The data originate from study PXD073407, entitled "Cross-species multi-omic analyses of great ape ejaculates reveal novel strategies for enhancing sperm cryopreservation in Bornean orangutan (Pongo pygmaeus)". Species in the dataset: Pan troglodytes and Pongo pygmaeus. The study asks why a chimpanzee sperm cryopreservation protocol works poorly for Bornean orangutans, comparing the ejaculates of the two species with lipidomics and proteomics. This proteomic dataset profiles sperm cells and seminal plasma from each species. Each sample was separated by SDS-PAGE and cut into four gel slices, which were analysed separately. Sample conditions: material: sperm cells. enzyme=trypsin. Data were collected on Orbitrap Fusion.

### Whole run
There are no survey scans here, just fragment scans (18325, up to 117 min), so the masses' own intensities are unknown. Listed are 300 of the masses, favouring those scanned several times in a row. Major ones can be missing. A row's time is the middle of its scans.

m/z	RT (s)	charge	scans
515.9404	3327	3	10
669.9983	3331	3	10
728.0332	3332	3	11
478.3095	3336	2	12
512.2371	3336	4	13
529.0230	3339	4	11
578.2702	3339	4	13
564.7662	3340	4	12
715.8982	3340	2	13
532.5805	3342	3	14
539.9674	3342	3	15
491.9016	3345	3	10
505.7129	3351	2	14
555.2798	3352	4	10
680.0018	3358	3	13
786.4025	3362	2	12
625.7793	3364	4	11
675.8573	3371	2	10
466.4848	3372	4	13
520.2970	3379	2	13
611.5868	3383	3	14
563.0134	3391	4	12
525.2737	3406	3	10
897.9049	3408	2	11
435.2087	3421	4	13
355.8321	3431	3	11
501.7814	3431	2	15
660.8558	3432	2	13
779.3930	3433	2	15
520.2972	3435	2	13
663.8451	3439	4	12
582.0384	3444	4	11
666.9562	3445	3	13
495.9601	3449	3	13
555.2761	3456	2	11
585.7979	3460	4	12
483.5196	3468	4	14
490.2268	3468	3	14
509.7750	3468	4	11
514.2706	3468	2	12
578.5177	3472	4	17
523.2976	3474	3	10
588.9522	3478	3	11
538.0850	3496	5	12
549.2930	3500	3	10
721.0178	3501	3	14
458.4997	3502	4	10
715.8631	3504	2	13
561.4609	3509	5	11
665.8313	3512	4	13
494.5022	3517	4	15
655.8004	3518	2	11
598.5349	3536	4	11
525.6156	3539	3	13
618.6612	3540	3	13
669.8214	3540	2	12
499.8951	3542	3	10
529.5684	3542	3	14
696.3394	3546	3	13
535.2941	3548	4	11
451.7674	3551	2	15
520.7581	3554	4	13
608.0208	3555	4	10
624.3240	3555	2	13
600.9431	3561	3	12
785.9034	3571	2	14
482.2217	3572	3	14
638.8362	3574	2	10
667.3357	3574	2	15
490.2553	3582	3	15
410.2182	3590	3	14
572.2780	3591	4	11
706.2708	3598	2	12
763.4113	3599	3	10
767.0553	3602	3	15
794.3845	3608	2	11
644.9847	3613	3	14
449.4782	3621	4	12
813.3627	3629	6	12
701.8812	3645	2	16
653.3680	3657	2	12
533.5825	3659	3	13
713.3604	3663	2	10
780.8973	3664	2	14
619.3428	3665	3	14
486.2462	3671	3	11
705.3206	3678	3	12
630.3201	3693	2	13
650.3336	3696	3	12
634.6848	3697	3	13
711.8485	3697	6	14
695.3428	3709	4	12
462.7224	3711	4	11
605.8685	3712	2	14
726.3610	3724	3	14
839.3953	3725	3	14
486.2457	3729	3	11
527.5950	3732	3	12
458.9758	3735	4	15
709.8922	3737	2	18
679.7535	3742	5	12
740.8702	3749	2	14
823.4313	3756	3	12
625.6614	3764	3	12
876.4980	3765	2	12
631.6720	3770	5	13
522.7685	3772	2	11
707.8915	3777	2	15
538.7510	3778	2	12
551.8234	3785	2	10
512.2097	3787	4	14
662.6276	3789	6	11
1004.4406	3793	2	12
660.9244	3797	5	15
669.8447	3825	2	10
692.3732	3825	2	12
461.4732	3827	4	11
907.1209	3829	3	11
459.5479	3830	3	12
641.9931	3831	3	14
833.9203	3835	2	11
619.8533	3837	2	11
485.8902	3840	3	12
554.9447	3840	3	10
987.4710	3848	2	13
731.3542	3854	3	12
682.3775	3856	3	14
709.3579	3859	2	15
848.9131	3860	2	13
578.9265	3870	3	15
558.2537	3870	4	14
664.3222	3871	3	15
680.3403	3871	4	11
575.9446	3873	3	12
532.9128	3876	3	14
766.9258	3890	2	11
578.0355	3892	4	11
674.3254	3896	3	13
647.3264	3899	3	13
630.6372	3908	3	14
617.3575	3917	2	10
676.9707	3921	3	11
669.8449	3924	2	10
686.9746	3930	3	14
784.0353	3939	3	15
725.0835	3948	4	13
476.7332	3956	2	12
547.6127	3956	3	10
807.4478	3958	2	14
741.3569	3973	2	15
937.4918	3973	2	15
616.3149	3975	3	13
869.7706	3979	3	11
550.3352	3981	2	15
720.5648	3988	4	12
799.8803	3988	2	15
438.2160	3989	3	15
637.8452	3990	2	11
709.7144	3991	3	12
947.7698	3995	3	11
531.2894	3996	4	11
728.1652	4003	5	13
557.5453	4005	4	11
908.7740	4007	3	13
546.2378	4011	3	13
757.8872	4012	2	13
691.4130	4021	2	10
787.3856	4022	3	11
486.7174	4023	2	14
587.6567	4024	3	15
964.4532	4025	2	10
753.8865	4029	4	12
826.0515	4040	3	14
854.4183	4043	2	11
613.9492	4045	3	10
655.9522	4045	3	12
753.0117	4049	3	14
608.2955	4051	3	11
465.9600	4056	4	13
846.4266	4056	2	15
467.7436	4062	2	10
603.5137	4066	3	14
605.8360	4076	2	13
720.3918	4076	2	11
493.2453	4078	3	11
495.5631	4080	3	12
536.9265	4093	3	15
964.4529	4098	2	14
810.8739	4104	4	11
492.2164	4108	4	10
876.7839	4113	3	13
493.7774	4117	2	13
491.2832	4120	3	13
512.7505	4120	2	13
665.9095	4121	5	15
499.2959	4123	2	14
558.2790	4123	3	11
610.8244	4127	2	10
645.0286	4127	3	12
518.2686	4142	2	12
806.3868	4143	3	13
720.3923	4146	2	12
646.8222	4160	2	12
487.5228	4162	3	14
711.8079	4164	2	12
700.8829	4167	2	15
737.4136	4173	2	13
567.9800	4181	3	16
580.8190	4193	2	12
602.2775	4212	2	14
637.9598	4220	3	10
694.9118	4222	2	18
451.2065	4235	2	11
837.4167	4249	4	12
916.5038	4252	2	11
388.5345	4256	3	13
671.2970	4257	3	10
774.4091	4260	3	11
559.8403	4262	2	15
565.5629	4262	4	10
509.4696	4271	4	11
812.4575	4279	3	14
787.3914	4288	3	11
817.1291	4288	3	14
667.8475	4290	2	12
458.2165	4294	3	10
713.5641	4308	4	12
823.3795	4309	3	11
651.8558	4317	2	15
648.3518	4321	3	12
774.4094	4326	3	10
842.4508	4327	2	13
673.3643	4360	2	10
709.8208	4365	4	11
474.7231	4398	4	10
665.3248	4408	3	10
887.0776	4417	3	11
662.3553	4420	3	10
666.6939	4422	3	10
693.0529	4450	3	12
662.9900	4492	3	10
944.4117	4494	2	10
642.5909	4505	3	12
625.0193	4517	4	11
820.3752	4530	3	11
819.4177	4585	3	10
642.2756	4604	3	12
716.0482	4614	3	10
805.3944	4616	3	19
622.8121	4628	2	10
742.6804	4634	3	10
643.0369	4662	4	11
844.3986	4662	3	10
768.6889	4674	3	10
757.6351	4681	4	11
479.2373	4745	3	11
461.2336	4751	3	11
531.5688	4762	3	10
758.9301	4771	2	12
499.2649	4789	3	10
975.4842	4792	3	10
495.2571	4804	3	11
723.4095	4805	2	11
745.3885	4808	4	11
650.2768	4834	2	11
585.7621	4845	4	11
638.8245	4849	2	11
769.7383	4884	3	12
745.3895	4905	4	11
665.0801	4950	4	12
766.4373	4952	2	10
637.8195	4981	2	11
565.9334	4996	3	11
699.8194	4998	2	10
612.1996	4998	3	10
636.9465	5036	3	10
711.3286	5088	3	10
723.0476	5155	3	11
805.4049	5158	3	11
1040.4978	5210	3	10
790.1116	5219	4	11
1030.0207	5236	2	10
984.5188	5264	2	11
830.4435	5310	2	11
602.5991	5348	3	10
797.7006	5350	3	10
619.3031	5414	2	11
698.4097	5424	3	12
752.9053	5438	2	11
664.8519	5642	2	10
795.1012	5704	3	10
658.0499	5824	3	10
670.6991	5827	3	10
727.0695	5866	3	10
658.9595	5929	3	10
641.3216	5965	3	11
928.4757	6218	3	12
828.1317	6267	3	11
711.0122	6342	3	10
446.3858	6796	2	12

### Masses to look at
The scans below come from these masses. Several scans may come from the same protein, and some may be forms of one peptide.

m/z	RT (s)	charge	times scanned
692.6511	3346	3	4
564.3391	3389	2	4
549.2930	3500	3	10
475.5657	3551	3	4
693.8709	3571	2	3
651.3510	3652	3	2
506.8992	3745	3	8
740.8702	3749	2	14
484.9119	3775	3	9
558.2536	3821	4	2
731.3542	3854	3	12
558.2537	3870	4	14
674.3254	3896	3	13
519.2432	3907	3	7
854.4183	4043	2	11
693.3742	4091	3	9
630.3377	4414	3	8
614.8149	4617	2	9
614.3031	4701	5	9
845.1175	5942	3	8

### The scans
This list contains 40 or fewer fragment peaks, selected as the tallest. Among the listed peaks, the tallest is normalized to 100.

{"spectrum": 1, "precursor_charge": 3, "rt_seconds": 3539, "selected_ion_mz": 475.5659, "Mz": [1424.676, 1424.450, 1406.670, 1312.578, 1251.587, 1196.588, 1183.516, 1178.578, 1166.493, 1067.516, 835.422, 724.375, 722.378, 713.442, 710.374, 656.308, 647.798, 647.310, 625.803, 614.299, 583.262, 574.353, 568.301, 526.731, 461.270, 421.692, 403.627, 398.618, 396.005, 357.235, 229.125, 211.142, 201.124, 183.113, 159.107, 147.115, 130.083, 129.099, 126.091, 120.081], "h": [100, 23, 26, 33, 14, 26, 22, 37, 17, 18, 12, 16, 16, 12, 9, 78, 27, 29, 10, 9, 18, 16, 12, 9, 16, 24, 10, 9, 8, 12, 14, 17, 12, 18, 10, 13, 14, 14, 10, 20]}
Leading candidate: LDELNIDISNIK + a calcium ion in place of two protons (+37.947 Da) (site open)
Reliability: 40%
Other candidates: something unlisted 60%
Source protein: glycerol kinase (GK2, H2RF88), if the peptide is right
Ion assignments: y1 = 147.12 | a2 = 201.12 | y4 = 461.27 | y5 = 574.35 | y11-H2O 2+ = 647.31 | y11-NH3 2+ = 647.80 | y11 2+ = 656.31 | y10-H2O = 1178.58 | y10 = 1196.59

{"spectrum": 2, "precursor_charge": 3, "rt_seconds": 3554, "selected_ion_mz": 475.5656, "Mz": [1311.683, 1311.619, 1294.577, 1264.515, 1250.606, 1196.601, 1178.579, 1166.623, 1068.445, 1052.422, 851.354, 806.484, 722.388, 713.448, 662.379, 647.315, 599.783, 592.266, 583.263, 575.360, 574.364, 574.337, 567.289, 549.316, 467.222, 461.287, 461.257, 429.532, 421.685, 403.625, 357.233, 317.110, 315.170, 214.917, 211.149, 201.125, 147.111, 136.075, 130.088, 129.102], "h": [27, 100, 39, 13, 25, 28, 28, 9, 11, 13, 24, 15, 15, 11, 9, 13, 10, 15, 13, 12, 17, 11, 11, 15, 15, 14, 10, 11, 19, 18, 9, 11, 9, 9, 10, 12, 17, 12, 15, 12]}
Leading candidate: LDELNIDISNIK with a calcium ion in place of two protons (+37.947 Da); the site is not settled
Reliability: 25%
Other candidates: something unlisted 75%
Source protein: glycerol kinase (GK2, H2RF88), if the peptide is right
Ion assignments: y1-H2O = 129.10 | y1-NH3 = 130.09 | y1 = 147.11 | a2 = 201.13 | int. ISN = 315.17 | y5 = 574.36 | y11-H2O 2+ = 647.32 | b7 = 851.35 | y10-H2O = 1178.58 | y10 = 1196.60 | y11-NH3 = 1294.58 | y11 = 1311.62

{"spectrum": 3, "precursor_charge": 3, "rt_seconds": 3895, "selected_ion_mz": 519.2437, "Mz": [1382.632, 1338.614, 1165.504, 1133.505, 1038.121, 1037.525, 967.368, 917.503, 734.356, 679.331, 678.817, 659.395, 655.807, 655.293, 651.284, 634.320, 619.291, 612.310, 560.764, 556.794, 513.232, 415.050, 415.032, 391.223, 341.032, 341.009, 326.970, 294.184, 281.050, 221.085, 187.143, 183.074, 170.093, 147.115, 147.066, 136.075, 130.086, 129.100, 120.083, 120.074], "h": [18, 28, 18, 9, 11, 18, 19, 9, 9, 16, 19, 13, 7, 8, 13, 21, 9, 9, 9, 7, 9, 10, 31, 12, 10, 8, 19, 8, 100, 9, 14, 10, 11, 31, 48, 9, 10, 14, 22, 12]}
Leading candidate: AQDEGLLSDVVPFK with a calcium ion in place of two protons (+37.947 Da) (unlocalised)
Reliability: 40%
Other candidates: something unlisted 60%
Source protein: Trifunctional enzyme subunit beta, mitochondrial (HADHB, Q5R1W7), if the peptide is right
Ion assignments: immonium F = 120.08 | y1-NH3 = 130.09 | y1 = 147.12 | b2-NH3 = 183.07 | y2 = 294.18 | y10 2+ = 556.79 | y11-H2O 2+ = 612.31 | y12 2+ = 678.82 | b9 = 967.37 | y9-H2O = 1037.53 | b11 = 1165.50 | y12-H2O = 1338.61

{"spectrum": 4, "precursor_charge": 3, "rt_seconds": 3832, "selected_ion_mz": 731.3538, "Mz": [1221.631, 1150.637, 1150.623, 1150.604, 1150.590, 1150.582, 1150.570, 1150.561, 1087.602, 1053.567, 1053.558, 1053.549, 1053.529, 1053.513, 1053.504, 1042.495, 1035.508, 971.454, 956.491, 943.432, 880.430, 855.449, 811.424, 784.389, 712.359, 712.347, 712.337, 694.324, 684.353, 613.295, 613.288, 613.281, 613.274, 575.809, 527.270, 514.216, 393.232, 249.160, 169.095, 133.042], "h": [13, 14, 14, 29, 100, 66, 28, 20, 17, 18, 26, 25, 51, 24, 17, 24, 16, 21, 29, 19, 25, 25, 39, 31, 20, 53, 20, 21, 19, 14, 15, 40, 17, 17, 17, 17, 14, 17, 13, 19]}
Leading candidate: VPADTEVVC[Carbamidomethyl]APPTAYIDFAR
Reliability: 99%
Source protein: Triosephosphate isomerase (TPI1, P60175)
Ion assignments: immonium C(cam) = 133.04 | y3 = 393.23 | int. PADTE = 514.22 | y9 2+ = 527.27 | y10 2+ = 575.81 | b6 = 613.28 | int. PADTEV = 613.29 | b7 = 712.35 | y6 = 784.39 | b8 = 811.42 | y7 = 855.45 | y8 = 956.49 | b9 = 971.45 | y9-H2O = 1035.51 | b10 = 1042.50 | y9 = 1053.53 | y10 = 1150.59 | y11 = 1221.63

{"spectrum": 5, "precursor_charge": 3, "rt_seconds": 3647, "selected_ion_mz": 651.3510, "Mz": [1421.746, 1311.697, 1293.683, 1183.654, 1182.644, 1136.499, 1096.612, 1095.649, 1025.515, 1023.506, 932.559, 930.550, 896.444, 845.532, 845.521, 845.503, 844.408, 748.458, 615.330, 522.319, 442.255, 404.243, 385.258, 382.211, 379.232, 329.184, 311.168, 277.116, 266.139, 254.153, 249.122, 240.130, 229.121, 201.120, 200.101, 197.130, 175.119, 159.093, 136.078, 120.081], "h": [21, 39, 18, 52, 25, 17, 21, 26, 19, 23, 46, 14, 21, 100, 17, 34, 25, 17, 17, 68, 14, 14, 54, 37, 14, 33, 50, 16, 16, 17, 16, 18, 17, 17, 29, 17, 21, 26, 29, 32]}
Leading candidate: GALSLAQESYSPLLHPLR
Reliability: 99%
Source protein: T0149385 isoform 1 (CK820_G0042338, A0A6D2VZX4)
Ion assignments: immonium Y = 136.08 | y1 = 175.12 | b4-H2O = 311.17 | b4 = 329.18 | y3 = 385.26 | y4 = 522.32 | y7 = 845.53 | y8 = 932.56 | y9 = 1095.65 | y10 = 1182.64 | y11-H2O = 1293.68 | y11 = 1311.70 | y12-H2O = 1421.75

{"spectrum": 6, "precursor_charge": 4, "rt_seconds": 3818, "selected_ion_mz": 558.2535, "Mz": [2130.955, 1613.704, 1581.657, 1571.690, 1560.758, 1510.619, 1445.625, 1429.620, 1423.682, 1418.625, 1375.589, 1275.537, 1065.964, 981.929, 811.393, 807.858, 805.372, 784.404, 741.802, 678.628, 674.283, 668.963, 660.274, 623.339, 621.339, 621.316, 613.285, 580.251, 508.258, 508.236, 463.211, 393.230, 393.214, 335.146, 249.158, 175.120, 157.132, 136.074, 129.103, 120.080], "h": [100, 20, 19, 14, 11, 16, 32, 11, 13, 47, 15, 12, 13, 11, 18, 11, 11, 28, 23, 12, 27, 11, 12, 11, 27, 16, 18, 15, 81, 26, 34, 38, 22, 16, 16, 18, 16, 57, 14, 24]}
Leading candidate: VPADTEVVC[Carbamidomethyl]APPTAYIDFAR plus a calcium ion in place of two protons (+37.947 Da), site not determined
Reliability: 40%
Other candidates: something unlisted 60%
Source protein: Triosephosphate isomerase (TPI1, P60175), if the peptide is right
Ion assignments: immonium F = 120.08 | immonium Y = 136.07 | y1 = 175.12 | y3 = 393.23 | y4 = 508.26 | y5 = 621.34 | y6 = 784.40 | y17 2+ = 981.93 | y19 2+ = 1065.96 | b13 = 1375.59 | y19 = 2130.96

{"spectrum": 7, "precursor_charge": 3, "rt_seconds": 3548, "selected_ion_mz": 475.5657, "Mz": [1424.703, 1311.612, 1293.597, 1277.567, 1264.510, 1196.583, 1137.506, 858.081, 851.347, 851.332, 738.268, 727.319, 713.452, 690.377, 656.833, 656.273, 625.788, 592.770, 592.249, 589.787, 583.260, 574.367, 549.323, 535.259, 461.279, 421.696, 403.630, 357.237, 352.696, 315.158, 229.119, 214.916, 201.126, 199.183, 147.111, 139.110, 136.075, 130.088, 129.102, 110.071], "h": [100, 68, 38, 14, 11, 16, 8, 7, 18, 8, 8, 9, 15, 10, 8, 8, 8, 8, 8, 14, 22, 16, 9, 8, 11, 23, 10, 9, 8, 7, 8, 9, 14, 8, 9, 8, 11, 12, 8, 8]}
Leading candidate: LDELNIDISNIK + a calcium ion in place of two protons (+37.947 Da) (site open)
Reliability: 90%
Source protein: glycerol kinase (GK2, H2RF88)
Ion assignments: y1-H2O = 129.10 | y1-NH3 = 130.09 | y1 = 147.11 | a2 = 201.13 | b2 = 229.12 | y4 = 461.28 | y5 = 574.37 | y10-H2O 2+ = 589.79 | y6 = 727.32 | b7 = 851.35 | y10 = 1196.58 | y11-H2O = 1293.60 | y11 = 1311.61 | prec = 1424.70

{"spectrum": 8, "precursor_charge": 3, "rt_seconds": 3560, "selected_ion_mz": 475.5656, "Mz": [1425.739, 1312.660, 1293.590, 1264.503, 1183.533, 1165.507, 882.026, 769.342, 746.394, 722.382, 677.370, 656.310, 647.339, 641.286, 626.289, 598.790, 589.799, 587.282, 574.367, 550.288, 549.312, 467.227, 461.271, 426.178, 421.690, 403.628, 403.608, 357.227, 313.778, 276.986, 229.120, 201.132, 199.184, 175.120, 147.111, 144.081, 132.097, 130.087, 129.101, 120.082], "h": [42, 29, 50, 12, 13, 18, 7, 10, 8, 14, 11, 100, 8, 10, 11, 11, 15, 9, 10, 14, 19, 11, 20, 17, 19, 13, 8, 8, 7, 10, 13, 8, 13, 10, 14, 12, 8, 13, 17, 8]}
The same precursor as scan 7 and at about the same time. Shared peaks include that scan's b2, y1, y4 and y5.
Leading candidate: LDELNIDISNIK with a calcium ion in place of two protons (+37.947 Da) (unlocalised)
Reliability: 90%
Source protein: glycerol kinase (GK2, H2RF88)
Ion assignments: y1-H2O = 129.10 | y1-NH3 = 130.09 | y1 = 147.11 | b2 = 229.12 | y4 = 461.27 | y5 = 574.37 | y10-H2O 2+ = 589.80 | y10 2+ = 598.79 | y11 2+ = 656.31 | b10 = 1165.51 | y11-H2O = 1293.59

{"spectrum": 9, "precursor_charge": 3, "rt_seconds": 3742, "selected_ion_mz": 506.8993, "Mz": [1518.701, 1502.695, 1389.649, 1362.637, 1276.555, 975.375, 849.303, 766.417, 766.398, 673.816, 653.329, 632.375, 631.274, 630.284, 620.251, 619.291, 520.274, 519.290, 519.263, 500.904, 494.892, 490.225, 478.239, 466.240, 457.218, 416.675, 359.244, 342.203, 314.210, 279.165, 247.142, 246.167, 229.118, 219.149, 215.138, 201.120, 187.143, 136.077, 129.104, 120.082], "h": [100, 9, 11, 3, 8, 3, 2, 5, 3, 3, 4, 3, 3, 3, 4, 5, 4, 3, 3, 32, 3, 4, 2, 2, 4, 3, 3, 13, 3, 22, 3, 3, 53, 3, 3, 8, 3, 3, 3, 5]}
Leading candidate: no reliable match

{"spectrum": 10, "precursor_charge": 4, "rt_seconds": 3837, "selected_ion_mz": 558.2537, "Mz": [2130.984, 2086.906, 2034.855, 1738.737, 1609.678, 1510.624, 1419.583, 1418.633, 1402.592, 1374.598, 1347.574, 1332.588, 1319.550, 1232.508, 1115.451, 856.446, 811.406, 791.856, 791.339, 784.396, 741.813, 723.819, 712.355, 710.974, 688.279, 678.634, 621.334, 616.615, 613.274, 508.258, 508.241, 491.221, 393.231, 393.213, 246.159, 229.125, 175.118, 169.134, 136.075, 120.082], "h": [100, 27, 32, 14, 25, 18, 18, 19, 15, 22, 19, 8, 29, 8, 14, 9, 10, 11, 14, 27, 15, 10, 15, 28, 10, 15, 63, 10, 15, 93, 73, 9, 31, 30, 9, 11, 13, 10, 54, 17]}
Leading candidate: unknown

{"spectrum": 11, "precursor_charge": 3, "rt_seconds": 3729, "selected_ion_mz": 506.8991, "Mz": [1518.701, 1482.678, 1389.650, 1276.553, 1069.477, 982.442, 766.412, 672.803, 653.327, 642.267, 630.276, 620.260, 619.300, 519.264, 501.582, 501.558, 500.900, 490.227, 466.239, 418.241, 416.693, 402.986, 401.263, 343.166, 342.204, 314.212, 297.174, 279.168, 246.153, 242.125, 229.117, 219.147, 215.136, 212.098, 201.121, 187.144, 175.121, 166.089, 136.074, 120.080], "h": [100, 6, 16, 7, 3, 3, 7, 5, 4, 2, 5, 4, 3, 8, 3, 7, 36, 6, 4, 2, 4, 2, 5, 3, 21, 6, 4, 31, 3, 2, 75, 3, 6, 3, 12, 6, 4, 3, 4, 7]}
Leading candidate: none found

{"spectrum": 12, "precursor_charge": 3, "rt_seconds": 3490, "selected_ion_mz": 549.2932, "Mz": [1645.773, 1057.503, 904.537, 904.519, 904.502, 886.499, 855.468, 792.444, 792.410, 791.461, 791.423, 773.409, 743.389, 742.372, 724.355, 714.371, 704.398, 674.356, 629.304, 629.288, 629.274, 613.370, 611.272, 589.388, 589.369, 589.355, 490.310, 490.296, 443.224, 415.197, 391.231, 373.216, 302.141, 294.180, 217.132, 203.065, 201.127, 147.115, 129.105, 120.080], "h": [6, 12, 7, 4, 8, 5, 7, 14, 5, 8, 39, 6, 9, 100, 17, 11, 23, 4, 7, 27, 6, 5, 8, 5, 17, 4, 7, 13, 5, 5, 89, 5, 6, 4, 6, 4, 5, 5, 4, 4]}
Leading candidate: KAQDEGLLSDVVPFK
Reliability: 99%
Source protein: Trifunctional enzyme subunit beta, mitochondrial (HADHB, Q5R1W7)
Ion assignments: immonium F = 120.08 | y1 = 147.12 | int. SD = 203.07 | y2 = 294.18 | y3 = 391.23 | b4 = 443.22 | y4 = 490.30 | y5 = 589.37 | b6-H2O = 611.27 | b6 = 629.29 | y6 = 704.40 | a7 = 714.37 | b7-H2O = 724.36 | b7 = 742.37 | y7-H2O = 773.41 | y7 = 791.42 | b8 = 855.47 | y8-H2O = 886.50 | y8 = 904.52 | b10 = 1057.50

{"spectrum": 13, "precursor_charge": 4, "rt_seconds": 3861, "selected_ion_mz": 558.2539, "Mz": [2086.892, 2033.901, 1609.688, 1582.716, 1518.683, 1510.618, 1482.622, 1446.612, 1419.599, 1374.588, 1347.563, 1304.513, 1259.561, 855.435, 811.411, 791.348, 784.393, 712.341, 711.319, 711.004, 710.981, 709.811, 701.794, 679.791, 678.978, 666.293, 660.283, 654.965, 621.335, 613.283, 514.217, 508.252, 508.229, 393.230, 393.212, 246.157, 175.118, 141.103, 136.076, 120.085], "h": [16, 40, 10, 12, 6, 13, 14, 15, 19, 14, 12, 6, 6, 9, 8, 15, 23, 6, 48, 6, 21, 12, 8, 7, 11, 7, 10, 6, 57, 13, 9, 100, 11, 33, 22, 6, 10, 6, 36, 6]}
Leading candidate: unassigned

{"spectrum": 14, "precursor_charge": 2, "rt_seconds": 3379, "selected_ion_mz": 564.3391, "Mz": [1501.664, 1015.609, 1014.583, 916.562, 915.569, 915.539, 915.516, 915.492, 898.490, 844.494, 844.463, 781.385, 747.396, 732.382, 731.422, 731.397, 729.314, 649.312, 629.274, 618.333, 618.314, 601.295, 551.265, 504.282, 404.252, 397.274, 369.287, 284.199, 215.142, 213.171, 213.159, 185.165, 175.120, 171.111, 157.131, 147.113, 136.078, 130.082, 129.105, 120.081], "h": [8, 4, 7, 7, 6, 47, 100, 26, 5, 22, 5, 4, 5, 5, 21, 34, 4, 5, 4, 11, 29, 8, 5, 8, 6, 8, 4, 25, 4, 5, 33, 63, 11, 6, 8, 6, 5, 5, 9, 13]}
Leading candidate: LVALLNTLDR
Reliability: 99%
Source protein: Serine/threonine-protein phosphatase 2A activator (A0A2I3RVW9)
Ion assignments: int. VA = 171.11 | y1 = 175.12 | a2 = 185.17 | b2 = 213.16 | b3 = 284.20 | b4 = 397.27 | y4 = 504.28 | y5-NH3 = 601.30 | y5 = 618.31 | y6 = 731.40 | y7 = 844.49 | y8-NH3 = 898.49 | y8 = 915.52 | y9 = 1014.58

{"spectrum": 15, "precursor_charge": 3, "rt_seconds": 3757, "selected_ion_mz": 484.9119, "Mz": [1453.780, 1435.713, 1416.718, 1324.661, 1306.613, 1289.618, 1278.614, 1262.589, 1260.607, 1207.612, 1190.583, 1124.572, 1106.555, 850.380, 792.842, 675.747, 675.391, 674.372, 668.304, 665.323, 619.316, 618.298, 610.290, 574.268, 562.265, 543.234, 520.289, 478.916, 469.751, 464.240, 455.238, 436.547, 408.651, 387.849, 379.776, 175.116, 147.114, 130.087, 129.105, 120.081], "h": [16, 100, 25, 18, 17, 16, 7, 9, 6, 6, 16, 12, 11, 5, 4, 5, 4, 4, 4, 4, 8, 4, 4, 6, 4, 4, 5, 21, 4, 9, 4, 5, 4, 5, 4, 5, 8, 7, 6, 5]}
Leading candidate: QSLGELIGTLNAAK + a calcium ion in place of two protons (+37.947 Da) (site open)
Reliability: 30%
Other candidates: something unlisted 70%
Source protein: Triosephosphate isomerase (TPI1, P60175), if the peptide is right
Ion assignments: y1-NH3 = 130.09 | y1 = 147.11 | prec-H2O 3+ = 478.92 | y12 2+ = 619.32 | y7 = 674.37 | y11-H2O = 1106.56 | a13 = 1278.61 | b13 = 1306.61 | y13 = 1324.66

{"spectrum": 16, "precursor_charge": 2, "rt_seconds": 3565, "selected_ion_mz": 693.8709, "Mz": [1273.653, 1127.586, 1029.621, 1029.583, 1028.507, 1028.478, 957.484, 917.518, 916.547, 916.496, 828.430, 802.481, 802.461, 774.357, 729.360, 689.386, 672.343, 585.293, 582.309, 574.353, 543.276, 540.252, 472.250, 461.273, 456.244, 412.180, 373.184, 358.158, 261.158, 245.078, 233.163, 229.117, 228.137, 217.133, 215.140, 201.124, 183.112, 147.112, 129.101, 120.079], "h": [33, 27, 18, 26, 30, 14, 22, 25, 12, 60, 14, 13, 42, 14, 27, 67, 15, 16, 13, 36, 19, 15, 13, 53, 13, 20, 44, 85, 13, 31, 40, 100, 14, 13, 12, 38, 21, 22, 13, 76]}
Against scan 8, the neutral mass is about 37.95 Da lighter. Shared peaks include that scan's b2, y1, y4 and y5.
Leading candidate: LDELNIDISNIK
Reliability: 99%
Source protein: glycerol kinase (GK2, H2RF88)
Ion assignments: y1-H2O = 129.10 | y1 = 147.11 | a2 = 201.12 | b2 = 229.12 | b3 = 358.16 | int. LNID = 456.24 | y4 = 461.27 | y5 = 574.35 | b5 = 585.29 | y6-NH3 = 672.34 | y6 = 689.39 | y7 = 802.46 | y8 = 916.50 | y9 = 1029.58 | y11 = 1273.65

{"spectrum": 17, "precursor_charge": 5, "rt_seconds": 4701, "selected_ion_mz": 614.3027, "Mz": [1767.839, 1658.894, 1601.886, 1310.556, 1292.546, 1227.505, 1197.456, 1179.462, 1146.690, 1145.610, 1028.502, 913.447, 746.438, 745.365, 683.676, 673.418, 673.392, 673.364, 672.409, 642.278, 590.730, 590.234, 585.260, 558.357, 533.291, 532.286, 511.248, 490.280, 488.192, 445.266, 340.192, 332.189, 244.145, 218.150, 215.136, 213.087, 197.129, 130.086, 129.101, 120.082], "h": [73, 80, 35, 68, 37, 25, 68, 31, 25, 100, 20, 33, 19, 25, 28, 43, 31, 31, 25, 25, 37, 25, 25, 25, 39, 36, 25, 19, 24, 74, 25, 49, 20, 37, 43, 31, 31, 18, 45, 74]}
Leading candidate: ELASQPDVDGFLVGGASLKPEFVDIINAK, carrying a calcium ion in place of two protons (+37.947 Da) at an undetermined site
Reliability: 40%
Other candidates: something unlisted 60%
Source protein: Triosephosphate isomerase (TPI1, P60175), if the peptide is right
Ion assignments: immonium F = 120.08 | y1-H2O = 129.10 | y1-NH3 = 130.09 | int. PD = 213.09 | y2 = 218.15 | y3 = 332.19 | y4 = 445.27 | y5 = 558.36 | y19 3+ = 673.36 | y6 = 673.39 | y10 = 1145.61 | b11-H2O = 1179.46 | b11 = 1197.46 | b12-H2O = 1292.55 | b12 = 1310.56 | y15 = 1601.89 | y16 = 1658.89

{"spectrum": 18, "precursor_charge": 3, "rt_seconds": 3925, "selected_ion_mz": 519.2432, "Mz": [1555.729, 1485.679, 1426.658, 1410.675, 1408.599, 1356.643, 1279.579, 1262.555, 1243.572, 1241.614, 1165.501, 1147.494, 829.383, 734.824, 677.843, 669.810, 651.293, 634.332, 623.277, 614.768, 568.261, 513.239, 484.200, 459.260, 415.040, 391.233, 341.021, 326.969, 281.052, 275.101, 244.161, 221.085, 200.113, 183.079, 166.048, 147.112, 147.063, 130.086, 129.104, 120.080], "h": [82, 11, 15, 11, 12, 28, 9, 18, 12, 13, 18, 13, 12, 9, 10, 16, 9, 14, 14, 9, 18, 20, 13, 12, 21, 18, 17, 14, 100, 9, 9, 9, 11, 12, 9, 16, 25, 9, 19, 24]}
Leading candidate: AQDEGLLSDVVPFK with a calcium ion in place of two protons (+37.947 Da) (unlocalised)
Reliability: 40%
Other candidates: something unlisted 60%
Source protein: Trifunctional enzyme subunit beta, mitochondrial (HADHB, Q5R1W7), if the peptide is right
Ion assignments: immonium F = 120.08 | y1-NH3 = 130.09 | y1 = 147.11 | b2-NH3 = 183.08 | y3 = 391.23 | prec-H2O 3+ = 513.24 | y12-H2O 2+ = 669.81 | y7 = 829.38 | b11-H2O = 1147.49 | b11 = 1165.50 | y11 = 1241.61 | b12 = 1262.56 | y12 = 1356.64 | prec = 1555.73

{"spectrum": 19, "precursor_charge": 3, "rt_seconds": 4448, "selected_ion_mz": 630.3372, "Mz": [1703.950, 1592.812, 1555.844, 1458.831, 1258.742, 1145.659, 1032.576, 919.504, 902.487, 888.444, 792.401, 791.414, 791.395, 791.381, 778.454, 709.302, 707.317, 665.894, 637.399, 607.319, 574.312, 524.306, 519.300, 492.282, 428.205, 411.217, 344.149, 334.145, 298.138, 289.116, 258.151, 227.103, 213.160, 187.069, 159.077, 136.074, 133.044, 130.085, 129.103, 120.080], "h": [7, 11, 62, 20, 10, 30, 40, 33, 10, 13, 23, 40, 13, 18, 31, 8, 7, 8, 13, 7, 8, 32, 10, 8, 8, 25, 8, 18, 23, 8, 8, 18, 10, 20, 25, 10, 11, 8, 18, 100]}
Leading candidate: DAFPEAIIIKPSDIFGR
Reliability: 99%
Source protein: NADH dehydrogenase [ubiquinone] 1 alpha subcomplex subunit 9, mitochondrial (NDUFA9, Q0MQB4)
Ion assignments: immonium F = 120.08 | a2 = 159.08 | b2 = 187.07 | int. PE = 227.10 | int. PEA = 298.14 | b3 = 334.15 | y14 3+ = 519.30 | int. PEAII = 524.31 | y5 = 607.32 | y14 2+ = 778.45 | y7 = 791.40 | y8-NH3 = 902.49 | y8 = 919.50 | y9 = 1032.58 | y10 = 1145.66 | y11 = 1258.74 | y13 = 1458.83

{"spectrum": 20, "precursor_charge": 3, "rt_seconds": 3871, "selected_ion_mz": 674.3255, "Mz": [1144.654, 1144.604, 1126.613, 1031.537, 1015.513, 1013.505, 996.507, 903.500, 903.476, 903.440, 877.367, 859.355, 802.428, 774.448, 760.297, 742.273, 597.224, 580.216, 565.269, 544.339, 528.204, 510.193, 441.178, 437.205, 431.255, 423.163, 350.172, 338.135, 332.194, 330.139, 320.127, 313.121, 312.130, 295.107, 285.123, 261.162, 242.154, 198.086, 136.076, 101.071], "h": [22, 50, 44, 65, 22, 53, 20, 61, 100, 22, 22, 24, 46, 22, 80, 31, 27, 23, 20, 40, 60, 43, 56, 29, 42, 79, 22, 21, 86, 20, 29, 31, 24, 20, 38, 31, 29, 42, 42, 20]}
Leading candidate: [Gln->pyro-Glu]-QGGSQSSYVLQTEELVANK
Reliability: 99%
Source protein: Semenogelin I isoform a preproprotein (SEMG1, A4K2P2)
Ion assignments: immonium Q = 101.07 | immonium Y = 136.08 | a3 = 198.09 | b4-H2O = 295.11 | int. GGSQ = 330.14 | y3 = 332.19 | int. SSY = 338.14 | int. SYV = 350.17 | b5-H2O = 423.16 | y4 = 431.26 | int. SSYV = 437.21 | b5 = 441.18 | b6-H2O = 510.19 | b6 = 528.20 | y5 = 544.34 | b7-H2O = 597.22 | b8-H2O = 760.30 | y7 = 802.43 | b9-H2O = 859.36 | b9 = 877.37 | y8 = 903.48 | y9 = 1031.54 | y10-H2O = 1126.61 | y10 = 1144.60

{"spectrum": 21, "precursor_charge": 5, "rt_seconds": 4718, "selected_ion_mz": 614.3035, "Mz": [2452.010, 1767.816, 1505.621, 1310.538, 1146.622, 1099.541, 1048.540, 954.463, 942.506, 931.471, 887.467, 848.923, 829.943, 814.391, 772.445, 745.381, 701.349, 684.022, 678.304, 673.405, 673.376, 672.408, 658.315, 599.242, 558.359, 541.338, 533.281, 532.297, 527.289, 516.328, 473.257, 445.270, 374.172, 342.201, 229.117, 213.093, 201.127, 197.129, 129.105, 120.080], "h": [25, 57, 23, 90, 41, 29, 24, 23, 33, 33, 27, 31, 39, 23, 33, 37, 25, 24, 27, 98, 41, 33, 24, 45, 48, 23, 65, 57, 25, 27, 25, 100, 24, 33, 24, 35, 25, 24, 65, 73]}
Leading candidate: ELASQPDVDGFLVGGASLKPEFVDIINAK with a calcium ion in place of two protons (+37.947 Da); the site is not settled
Reliability: 40%
Other candidates: something unlisted 60%
Source protein: Triosephosphate isomerase (TPI1, P60175), if the peptide is right
Ion assignments: immonium F = 120.08 | y4 = 445.27 | y5 = 558.36 | y6 = 673.38 | y7 = 772.45 | y16 2+ = 829.94 | y9 = 1048.54 | b12 = 1310.54 | b15-H2O = 1505.62

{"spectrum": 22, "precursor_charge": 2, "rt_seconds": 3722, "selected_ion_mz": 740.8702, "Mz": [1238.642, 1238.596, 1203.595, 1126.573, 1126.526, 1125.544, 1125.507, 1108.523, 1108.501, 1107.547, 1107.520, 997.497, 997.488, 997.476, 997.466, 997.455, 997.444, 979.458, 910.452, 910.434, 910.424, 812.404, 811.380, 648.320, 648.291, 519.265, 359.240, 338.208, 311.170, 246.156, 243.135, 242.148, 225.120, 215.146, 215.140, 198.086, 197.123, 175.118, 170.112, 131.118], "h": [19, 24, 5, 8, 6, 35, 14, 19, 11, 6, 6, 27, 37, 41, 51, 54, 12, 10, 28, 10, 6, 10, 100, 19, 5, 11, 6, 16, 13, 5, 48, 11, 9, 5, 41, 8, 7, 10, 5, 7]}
Leading candidate: EILQSVYEC[Carbamidomethyl]IAR
Reliability: 99%
Source protein: glycerol kinase (GK2, H2RF88)
Ion assignments: y1 = 175.12 | a2 = 215.14 | b2-H2O = 225.12 | b2 = 243.14 | y2 = 246.16 | b3-H2O = 338.21 | y3 = 359.24 | y4 = 519.27 | y5 = 648.32 | y6 = 811.38 | y7 = 910.45 | y8-H2O = 979.46 | y8 = 997.48 | y9-H2O = 1107.52 | y9-NH3 = 1108.50 | y9 = 1125.54 | y10 = 1238.64

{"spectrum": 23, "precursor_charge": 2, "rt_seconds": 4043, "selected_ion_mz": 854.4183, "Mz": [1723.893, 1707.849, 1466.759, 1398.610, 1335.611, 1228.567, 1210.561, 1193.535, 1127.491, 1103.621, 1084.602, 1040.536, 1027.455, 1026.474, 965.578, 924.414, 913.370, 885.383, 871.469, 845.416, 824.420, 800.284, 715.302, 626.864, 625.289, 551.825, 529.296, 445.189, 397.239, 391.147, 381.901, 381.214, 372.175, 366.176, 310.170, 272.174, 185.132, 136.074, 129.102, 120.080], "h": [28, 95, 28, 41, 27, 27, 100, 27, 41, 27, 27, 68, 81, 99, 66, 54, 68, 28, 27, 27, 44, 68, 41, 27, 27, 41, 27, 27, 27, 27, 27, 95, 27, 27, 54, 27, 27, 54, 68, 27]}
Leading candidate: C[Pyro-carbamidomethyl]VFSEHGLLTTVAYK
Reliability: 60%
Other candidates: something unlisted 40%
Source protein: glycerol kinase (GK2, H2RF88), if the peptide is right
Ion assignments: immonium F = 120.08 | y1-H2O = 129.10 | immonium Y = 136.07 | y2 = 310.17 | y3 = 381.21 | y10 2+ = 551.83 | prec-H2O 2+ = 845.42 | b8 = 913.37 | y9 = 965.58 | b9 = 1026.47 | y10-H2O = 1084.60 | b11-H2O = 1210.56 | b11 = 1228.57 | prec = 1707.85

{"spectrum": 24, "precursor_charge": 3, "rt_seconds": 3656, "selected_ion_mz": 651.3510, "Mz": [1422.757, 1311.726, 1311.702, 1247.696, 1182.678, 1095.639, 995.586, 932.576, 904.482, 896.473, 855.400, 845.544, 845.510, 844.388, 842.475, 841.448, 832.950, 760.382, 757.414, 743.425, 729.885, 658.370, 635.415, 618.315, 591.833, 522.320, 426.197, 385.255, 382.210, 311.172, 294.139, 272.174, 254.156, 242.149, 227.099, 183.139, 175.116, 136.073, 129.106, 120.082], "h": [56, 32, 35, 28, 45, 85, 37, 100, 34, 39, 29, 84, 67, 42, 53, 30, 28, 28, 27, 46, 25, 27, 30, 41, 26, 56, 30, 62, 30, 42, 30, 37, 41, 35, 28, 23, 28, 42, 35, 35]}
Same precursor as scan 5 and at about the same time. Recurring here: scan 5's y1, y3, y4, y7, y8, y9 and y11.
Leading candidate: GALSLAQESYSPLLHPLR
Reliability: 99%
Source protein: T0149385 isoform 1 (CK820_G0042338, A0A6D2VZX4)
Ion assignments: immonium Y = 136.07 | y1 = 175.12 | b3 = 242.15 | b4-H2O = 311.17 | y3 = 385.26 | y4 = 522.32 | y10 2+ = 591.83 | y5 = 635.42 | b16 2+ = 832.95 | y7 = 845.54 | y8 = 932.58 | y9 = 1095.64 | y10 = 1182.68 | y11 = 1311.70 | y12-NH3 = 1422.76

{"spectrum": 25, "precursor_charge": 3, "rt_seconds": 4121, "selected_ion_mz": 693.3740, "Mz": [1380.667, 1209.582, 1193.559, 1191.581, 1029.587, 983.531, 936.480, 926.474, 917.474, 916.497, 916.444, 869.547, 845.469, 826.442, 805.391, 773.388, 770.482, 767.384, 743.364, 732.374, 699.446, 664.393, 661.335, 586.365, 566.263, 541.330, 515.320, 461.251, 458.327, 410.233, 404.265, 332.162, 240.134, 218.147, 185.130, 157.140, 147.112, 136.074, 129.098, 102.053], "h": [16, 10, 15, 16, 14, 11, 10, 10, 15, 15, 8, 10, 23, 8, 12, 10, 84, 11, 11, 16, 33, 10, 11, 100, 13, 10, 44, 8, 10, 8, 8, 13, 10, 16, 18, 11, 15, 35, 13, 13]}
Leading candidate: EKPAYYALEGSVAIAGAVIR
Reliability: 90%
Source protein: glycerol kinase (GK2, H2RF88)
Ion assignments: a1 = 102.05 | immonium Y = 136.07 | b2-H2O = 240.13 | y5 = 515.32 | y6 = 586.37 | y7 = 699.45 | y8 = 770.48 | b15-H2O 2+ = 773.39 | b7-H2O = 805.39 | y9 = 869.55 | b8 = 936.48 | b11-H2O = 1191.58 | b11 = 1209.58

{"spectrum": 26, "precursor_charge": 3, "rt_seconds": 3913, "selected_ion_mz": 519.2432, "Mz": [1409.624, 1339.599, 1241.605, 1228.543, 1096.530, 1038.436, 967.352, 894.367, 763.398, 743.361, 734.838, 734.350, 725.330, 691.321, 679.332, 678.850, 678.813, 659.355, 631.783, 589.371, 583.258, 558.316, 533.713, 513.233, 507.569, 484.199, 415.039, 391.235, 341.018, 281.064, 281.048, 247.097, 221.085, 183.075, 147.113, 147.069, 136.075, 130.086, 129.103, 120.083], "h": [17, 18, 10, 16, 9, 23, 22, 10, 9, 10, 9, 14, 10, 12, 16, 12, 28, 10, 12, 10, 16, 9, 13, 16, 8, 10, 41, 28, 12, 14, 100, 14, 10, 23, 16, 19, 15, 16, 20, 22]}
Leading candidate: AQDEGLLSDVVPFK with a calcium ion in place of two protons (+37.947 Da); the site is not settled
Reliability: 40%
Other candidates: something unlisted 60%
Source protein: Trifunctional enzyme subunit beta, mitochondrial (HADHB, Q5R1W7), if the peptide is right
Ion assignments: immonium F = 120.08 | y1-H2O = 129.10 | y1-NH3 = 130.09 | y1 = 147.11 | b2-NH3 = 183.08 | y3 = 391.24 | y5 = 589.37 | y12 2+ = 678.81 | y13-NH3 2+ = 734.35 | b9 = 967.35 | y11 = 1241.61 | y12-NH3 = 1339.60 | b13 = 1409.62

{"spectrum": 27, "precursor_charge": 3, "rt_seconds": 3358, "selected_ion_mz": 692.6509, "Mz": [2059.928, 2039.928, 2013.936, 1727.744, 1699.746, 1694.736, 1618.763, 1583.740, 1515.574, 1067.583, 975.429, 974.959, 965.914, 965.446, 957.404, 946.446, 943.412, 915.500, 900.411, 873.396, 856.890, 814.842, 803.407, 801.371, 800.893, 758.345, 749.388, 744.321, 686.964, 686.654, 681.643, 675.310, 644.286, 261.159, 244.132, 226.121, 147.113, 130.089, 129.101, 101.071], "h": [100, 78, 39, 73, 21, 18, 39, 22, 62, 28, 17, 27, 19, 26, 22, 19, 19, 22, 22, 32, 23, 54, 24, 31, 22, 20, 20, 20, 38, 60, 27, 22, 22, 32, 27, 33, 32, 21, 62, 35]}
Leading candidate: no confident match

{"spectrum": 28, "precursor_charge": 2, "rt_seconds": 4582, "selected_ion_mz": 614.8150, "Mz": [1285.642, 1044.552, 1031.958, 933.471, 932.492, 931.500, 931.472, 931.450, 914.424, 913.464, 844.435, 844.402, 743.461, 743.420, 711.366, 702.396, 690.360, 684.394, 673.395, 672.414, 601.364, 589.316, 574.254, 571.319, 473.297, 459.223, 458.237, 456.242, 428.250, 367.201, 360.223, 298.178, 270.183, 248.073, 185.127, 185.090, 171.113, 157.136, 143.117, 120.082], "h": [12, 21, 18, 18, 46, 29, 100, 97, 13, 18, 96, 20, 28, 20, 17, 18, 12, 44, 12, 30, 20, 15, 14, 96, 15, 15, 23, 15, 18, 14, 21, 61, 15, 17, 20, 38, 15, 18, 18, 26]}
Leading candidate: no reliable match

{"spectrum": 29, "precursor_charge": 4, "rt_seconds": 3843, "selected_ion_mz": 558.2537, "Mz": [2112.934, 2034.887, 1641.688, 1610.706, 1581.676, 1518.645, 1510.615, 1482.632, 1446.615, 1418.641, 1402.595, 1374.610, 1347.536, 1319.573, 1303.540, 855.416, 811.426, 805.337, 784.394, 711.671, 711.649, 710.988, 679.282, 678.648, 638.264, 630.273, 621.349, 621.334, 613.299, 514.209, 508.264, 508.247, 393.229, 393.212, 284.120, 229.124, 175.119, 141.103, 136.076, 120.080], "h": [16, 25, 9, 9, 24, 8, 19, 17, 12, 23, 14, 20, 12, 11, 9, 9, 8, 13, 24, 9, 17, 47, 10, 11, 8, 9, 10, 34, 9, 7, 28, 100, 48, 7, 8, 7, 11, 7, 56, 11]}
Leading candidate: no reliable match

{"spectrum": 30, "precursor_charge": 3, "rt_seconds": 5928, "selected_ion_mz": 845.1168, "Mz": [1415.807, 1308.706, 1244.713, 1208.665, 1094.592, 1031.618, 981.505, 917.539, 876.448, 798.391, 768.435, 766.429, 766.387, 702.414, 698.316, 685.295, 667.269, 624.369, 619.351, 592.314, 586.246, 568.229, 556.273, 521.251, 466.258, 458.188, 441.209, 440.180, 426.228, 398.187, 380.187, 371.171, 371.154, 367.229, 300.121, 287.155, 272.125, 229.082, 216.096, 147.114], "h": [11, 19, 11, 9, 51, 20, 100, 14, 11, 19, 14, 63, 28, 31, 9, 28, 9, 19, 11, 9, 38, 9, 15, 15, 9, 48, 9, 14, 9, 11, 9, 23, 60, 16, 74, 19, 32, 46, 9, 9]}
Leading candidate: [Acetyl]-ADAASQVLLGSGLTILSQPLM[Oxidation]YVK
Reliability: 99%
Source protein: Mitochondrial carrier homolog 2 (MTCH2, K7CMR9)
Ion assignments: y1 = 147.11 | int. SQ = 216.10 | b2 = 229.08 | a3 = 272.13 | b3 = 300.12 | b4 = 371.15 | b5-H2O = 440.18 | b5 = 458.19 | y4 = 556.27 | b6-H2O = 568.23 | b6 = 586.25 | y12-H2O 2+ = 702.41 | y6 = 766.43 | b8 = 798.39 | y8 = 981.51 | y9 = 1094.59 | y11 = 1308.71

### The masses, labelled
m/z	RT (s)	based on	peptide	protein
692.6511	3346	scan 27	not assigned	-
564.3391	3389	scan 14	LVALLNTLDR	Serine/threonine-protein phosphatase 2A activator (A0A2I3RVW9)
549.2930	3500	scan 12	KAQDEGLLSDVVPFK	HADHB
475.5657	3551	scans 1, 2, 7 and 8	LDELNIDISNIK + a calcium ion in place of two protons (+37.947 Da) (site open)	GK2
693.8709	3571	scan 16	LDELNIDISNIK	GK2
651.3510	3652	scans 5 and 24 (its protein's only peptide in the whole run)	GALSLAQESYSPLLHPLR	T0149385 isoform 1 (A0A6D2VZX4) (rests on one peptide)
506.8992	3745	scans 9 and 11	not assigned	-
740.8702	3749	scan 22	EILQSVYEC[Carbamidomethyl]IAR	GK2
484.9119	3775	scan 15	QSLGELIGTLNAAK, carrying a calcium ion in place of two protons (+37.947 Da) at an undetermined site (only a guess)	TPI1, if the peptide is right
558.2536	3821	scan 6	VPADTEVVC[Carbamidomethyl]APPTAYIDFAR and a calcium ion in place of two protons (+37.947 Da), position not fixed by the fragments (only a guess)	TPI1, if the peptide is right
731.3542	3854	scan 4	VPADTEVVC[Carbamidomethyl]APPTAYIDFAR	TPI1
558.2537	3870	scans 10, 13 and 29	not assigned	-
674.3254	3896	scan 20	[Gln->pyro-Glu]-QGGSQSSYVLQTEELVANK	SEMG1
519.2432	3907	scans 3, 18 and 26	AQDEGLLSDVVPFK plus a calcium ion in place of two protons (+37.947 Da), site not determined (only a guess)	HADHB, if the peptide is right
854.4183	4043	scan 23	C[Pyro-carbamidomethyl]VFSEHGLLTTVAYK (uncertain)	GK2, if the peptide is right
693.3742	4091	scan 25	EKPAYYALEGSVAIAGAVIR	GK2
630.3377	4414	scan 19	DAFPEAIIIKPSDIFGR	NDUFA9
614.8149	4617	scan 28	not assigned	-
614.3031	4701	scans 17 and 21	ELASQPDVDGFLVGGASLKPEFVDIINAK and a calcium ion in place of two protons (+37.947 Da), position not fixed by the fragments (only a guess)	TPI1, if the peptide is right
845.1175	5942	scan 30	[Acetyl]-ADAASQVLLGSGLTILSQPLM[Oxidation]YVK	MTCH2

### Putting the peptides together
- Scans 7, 8, 16, 22 and 25: 3 peptides of glycerol kinase (GK2, H2RF88). These scans cover residues 59-70, 75-86 and 311-330 of its 553 residues. Scans 1, 2 and 23 may belong here too.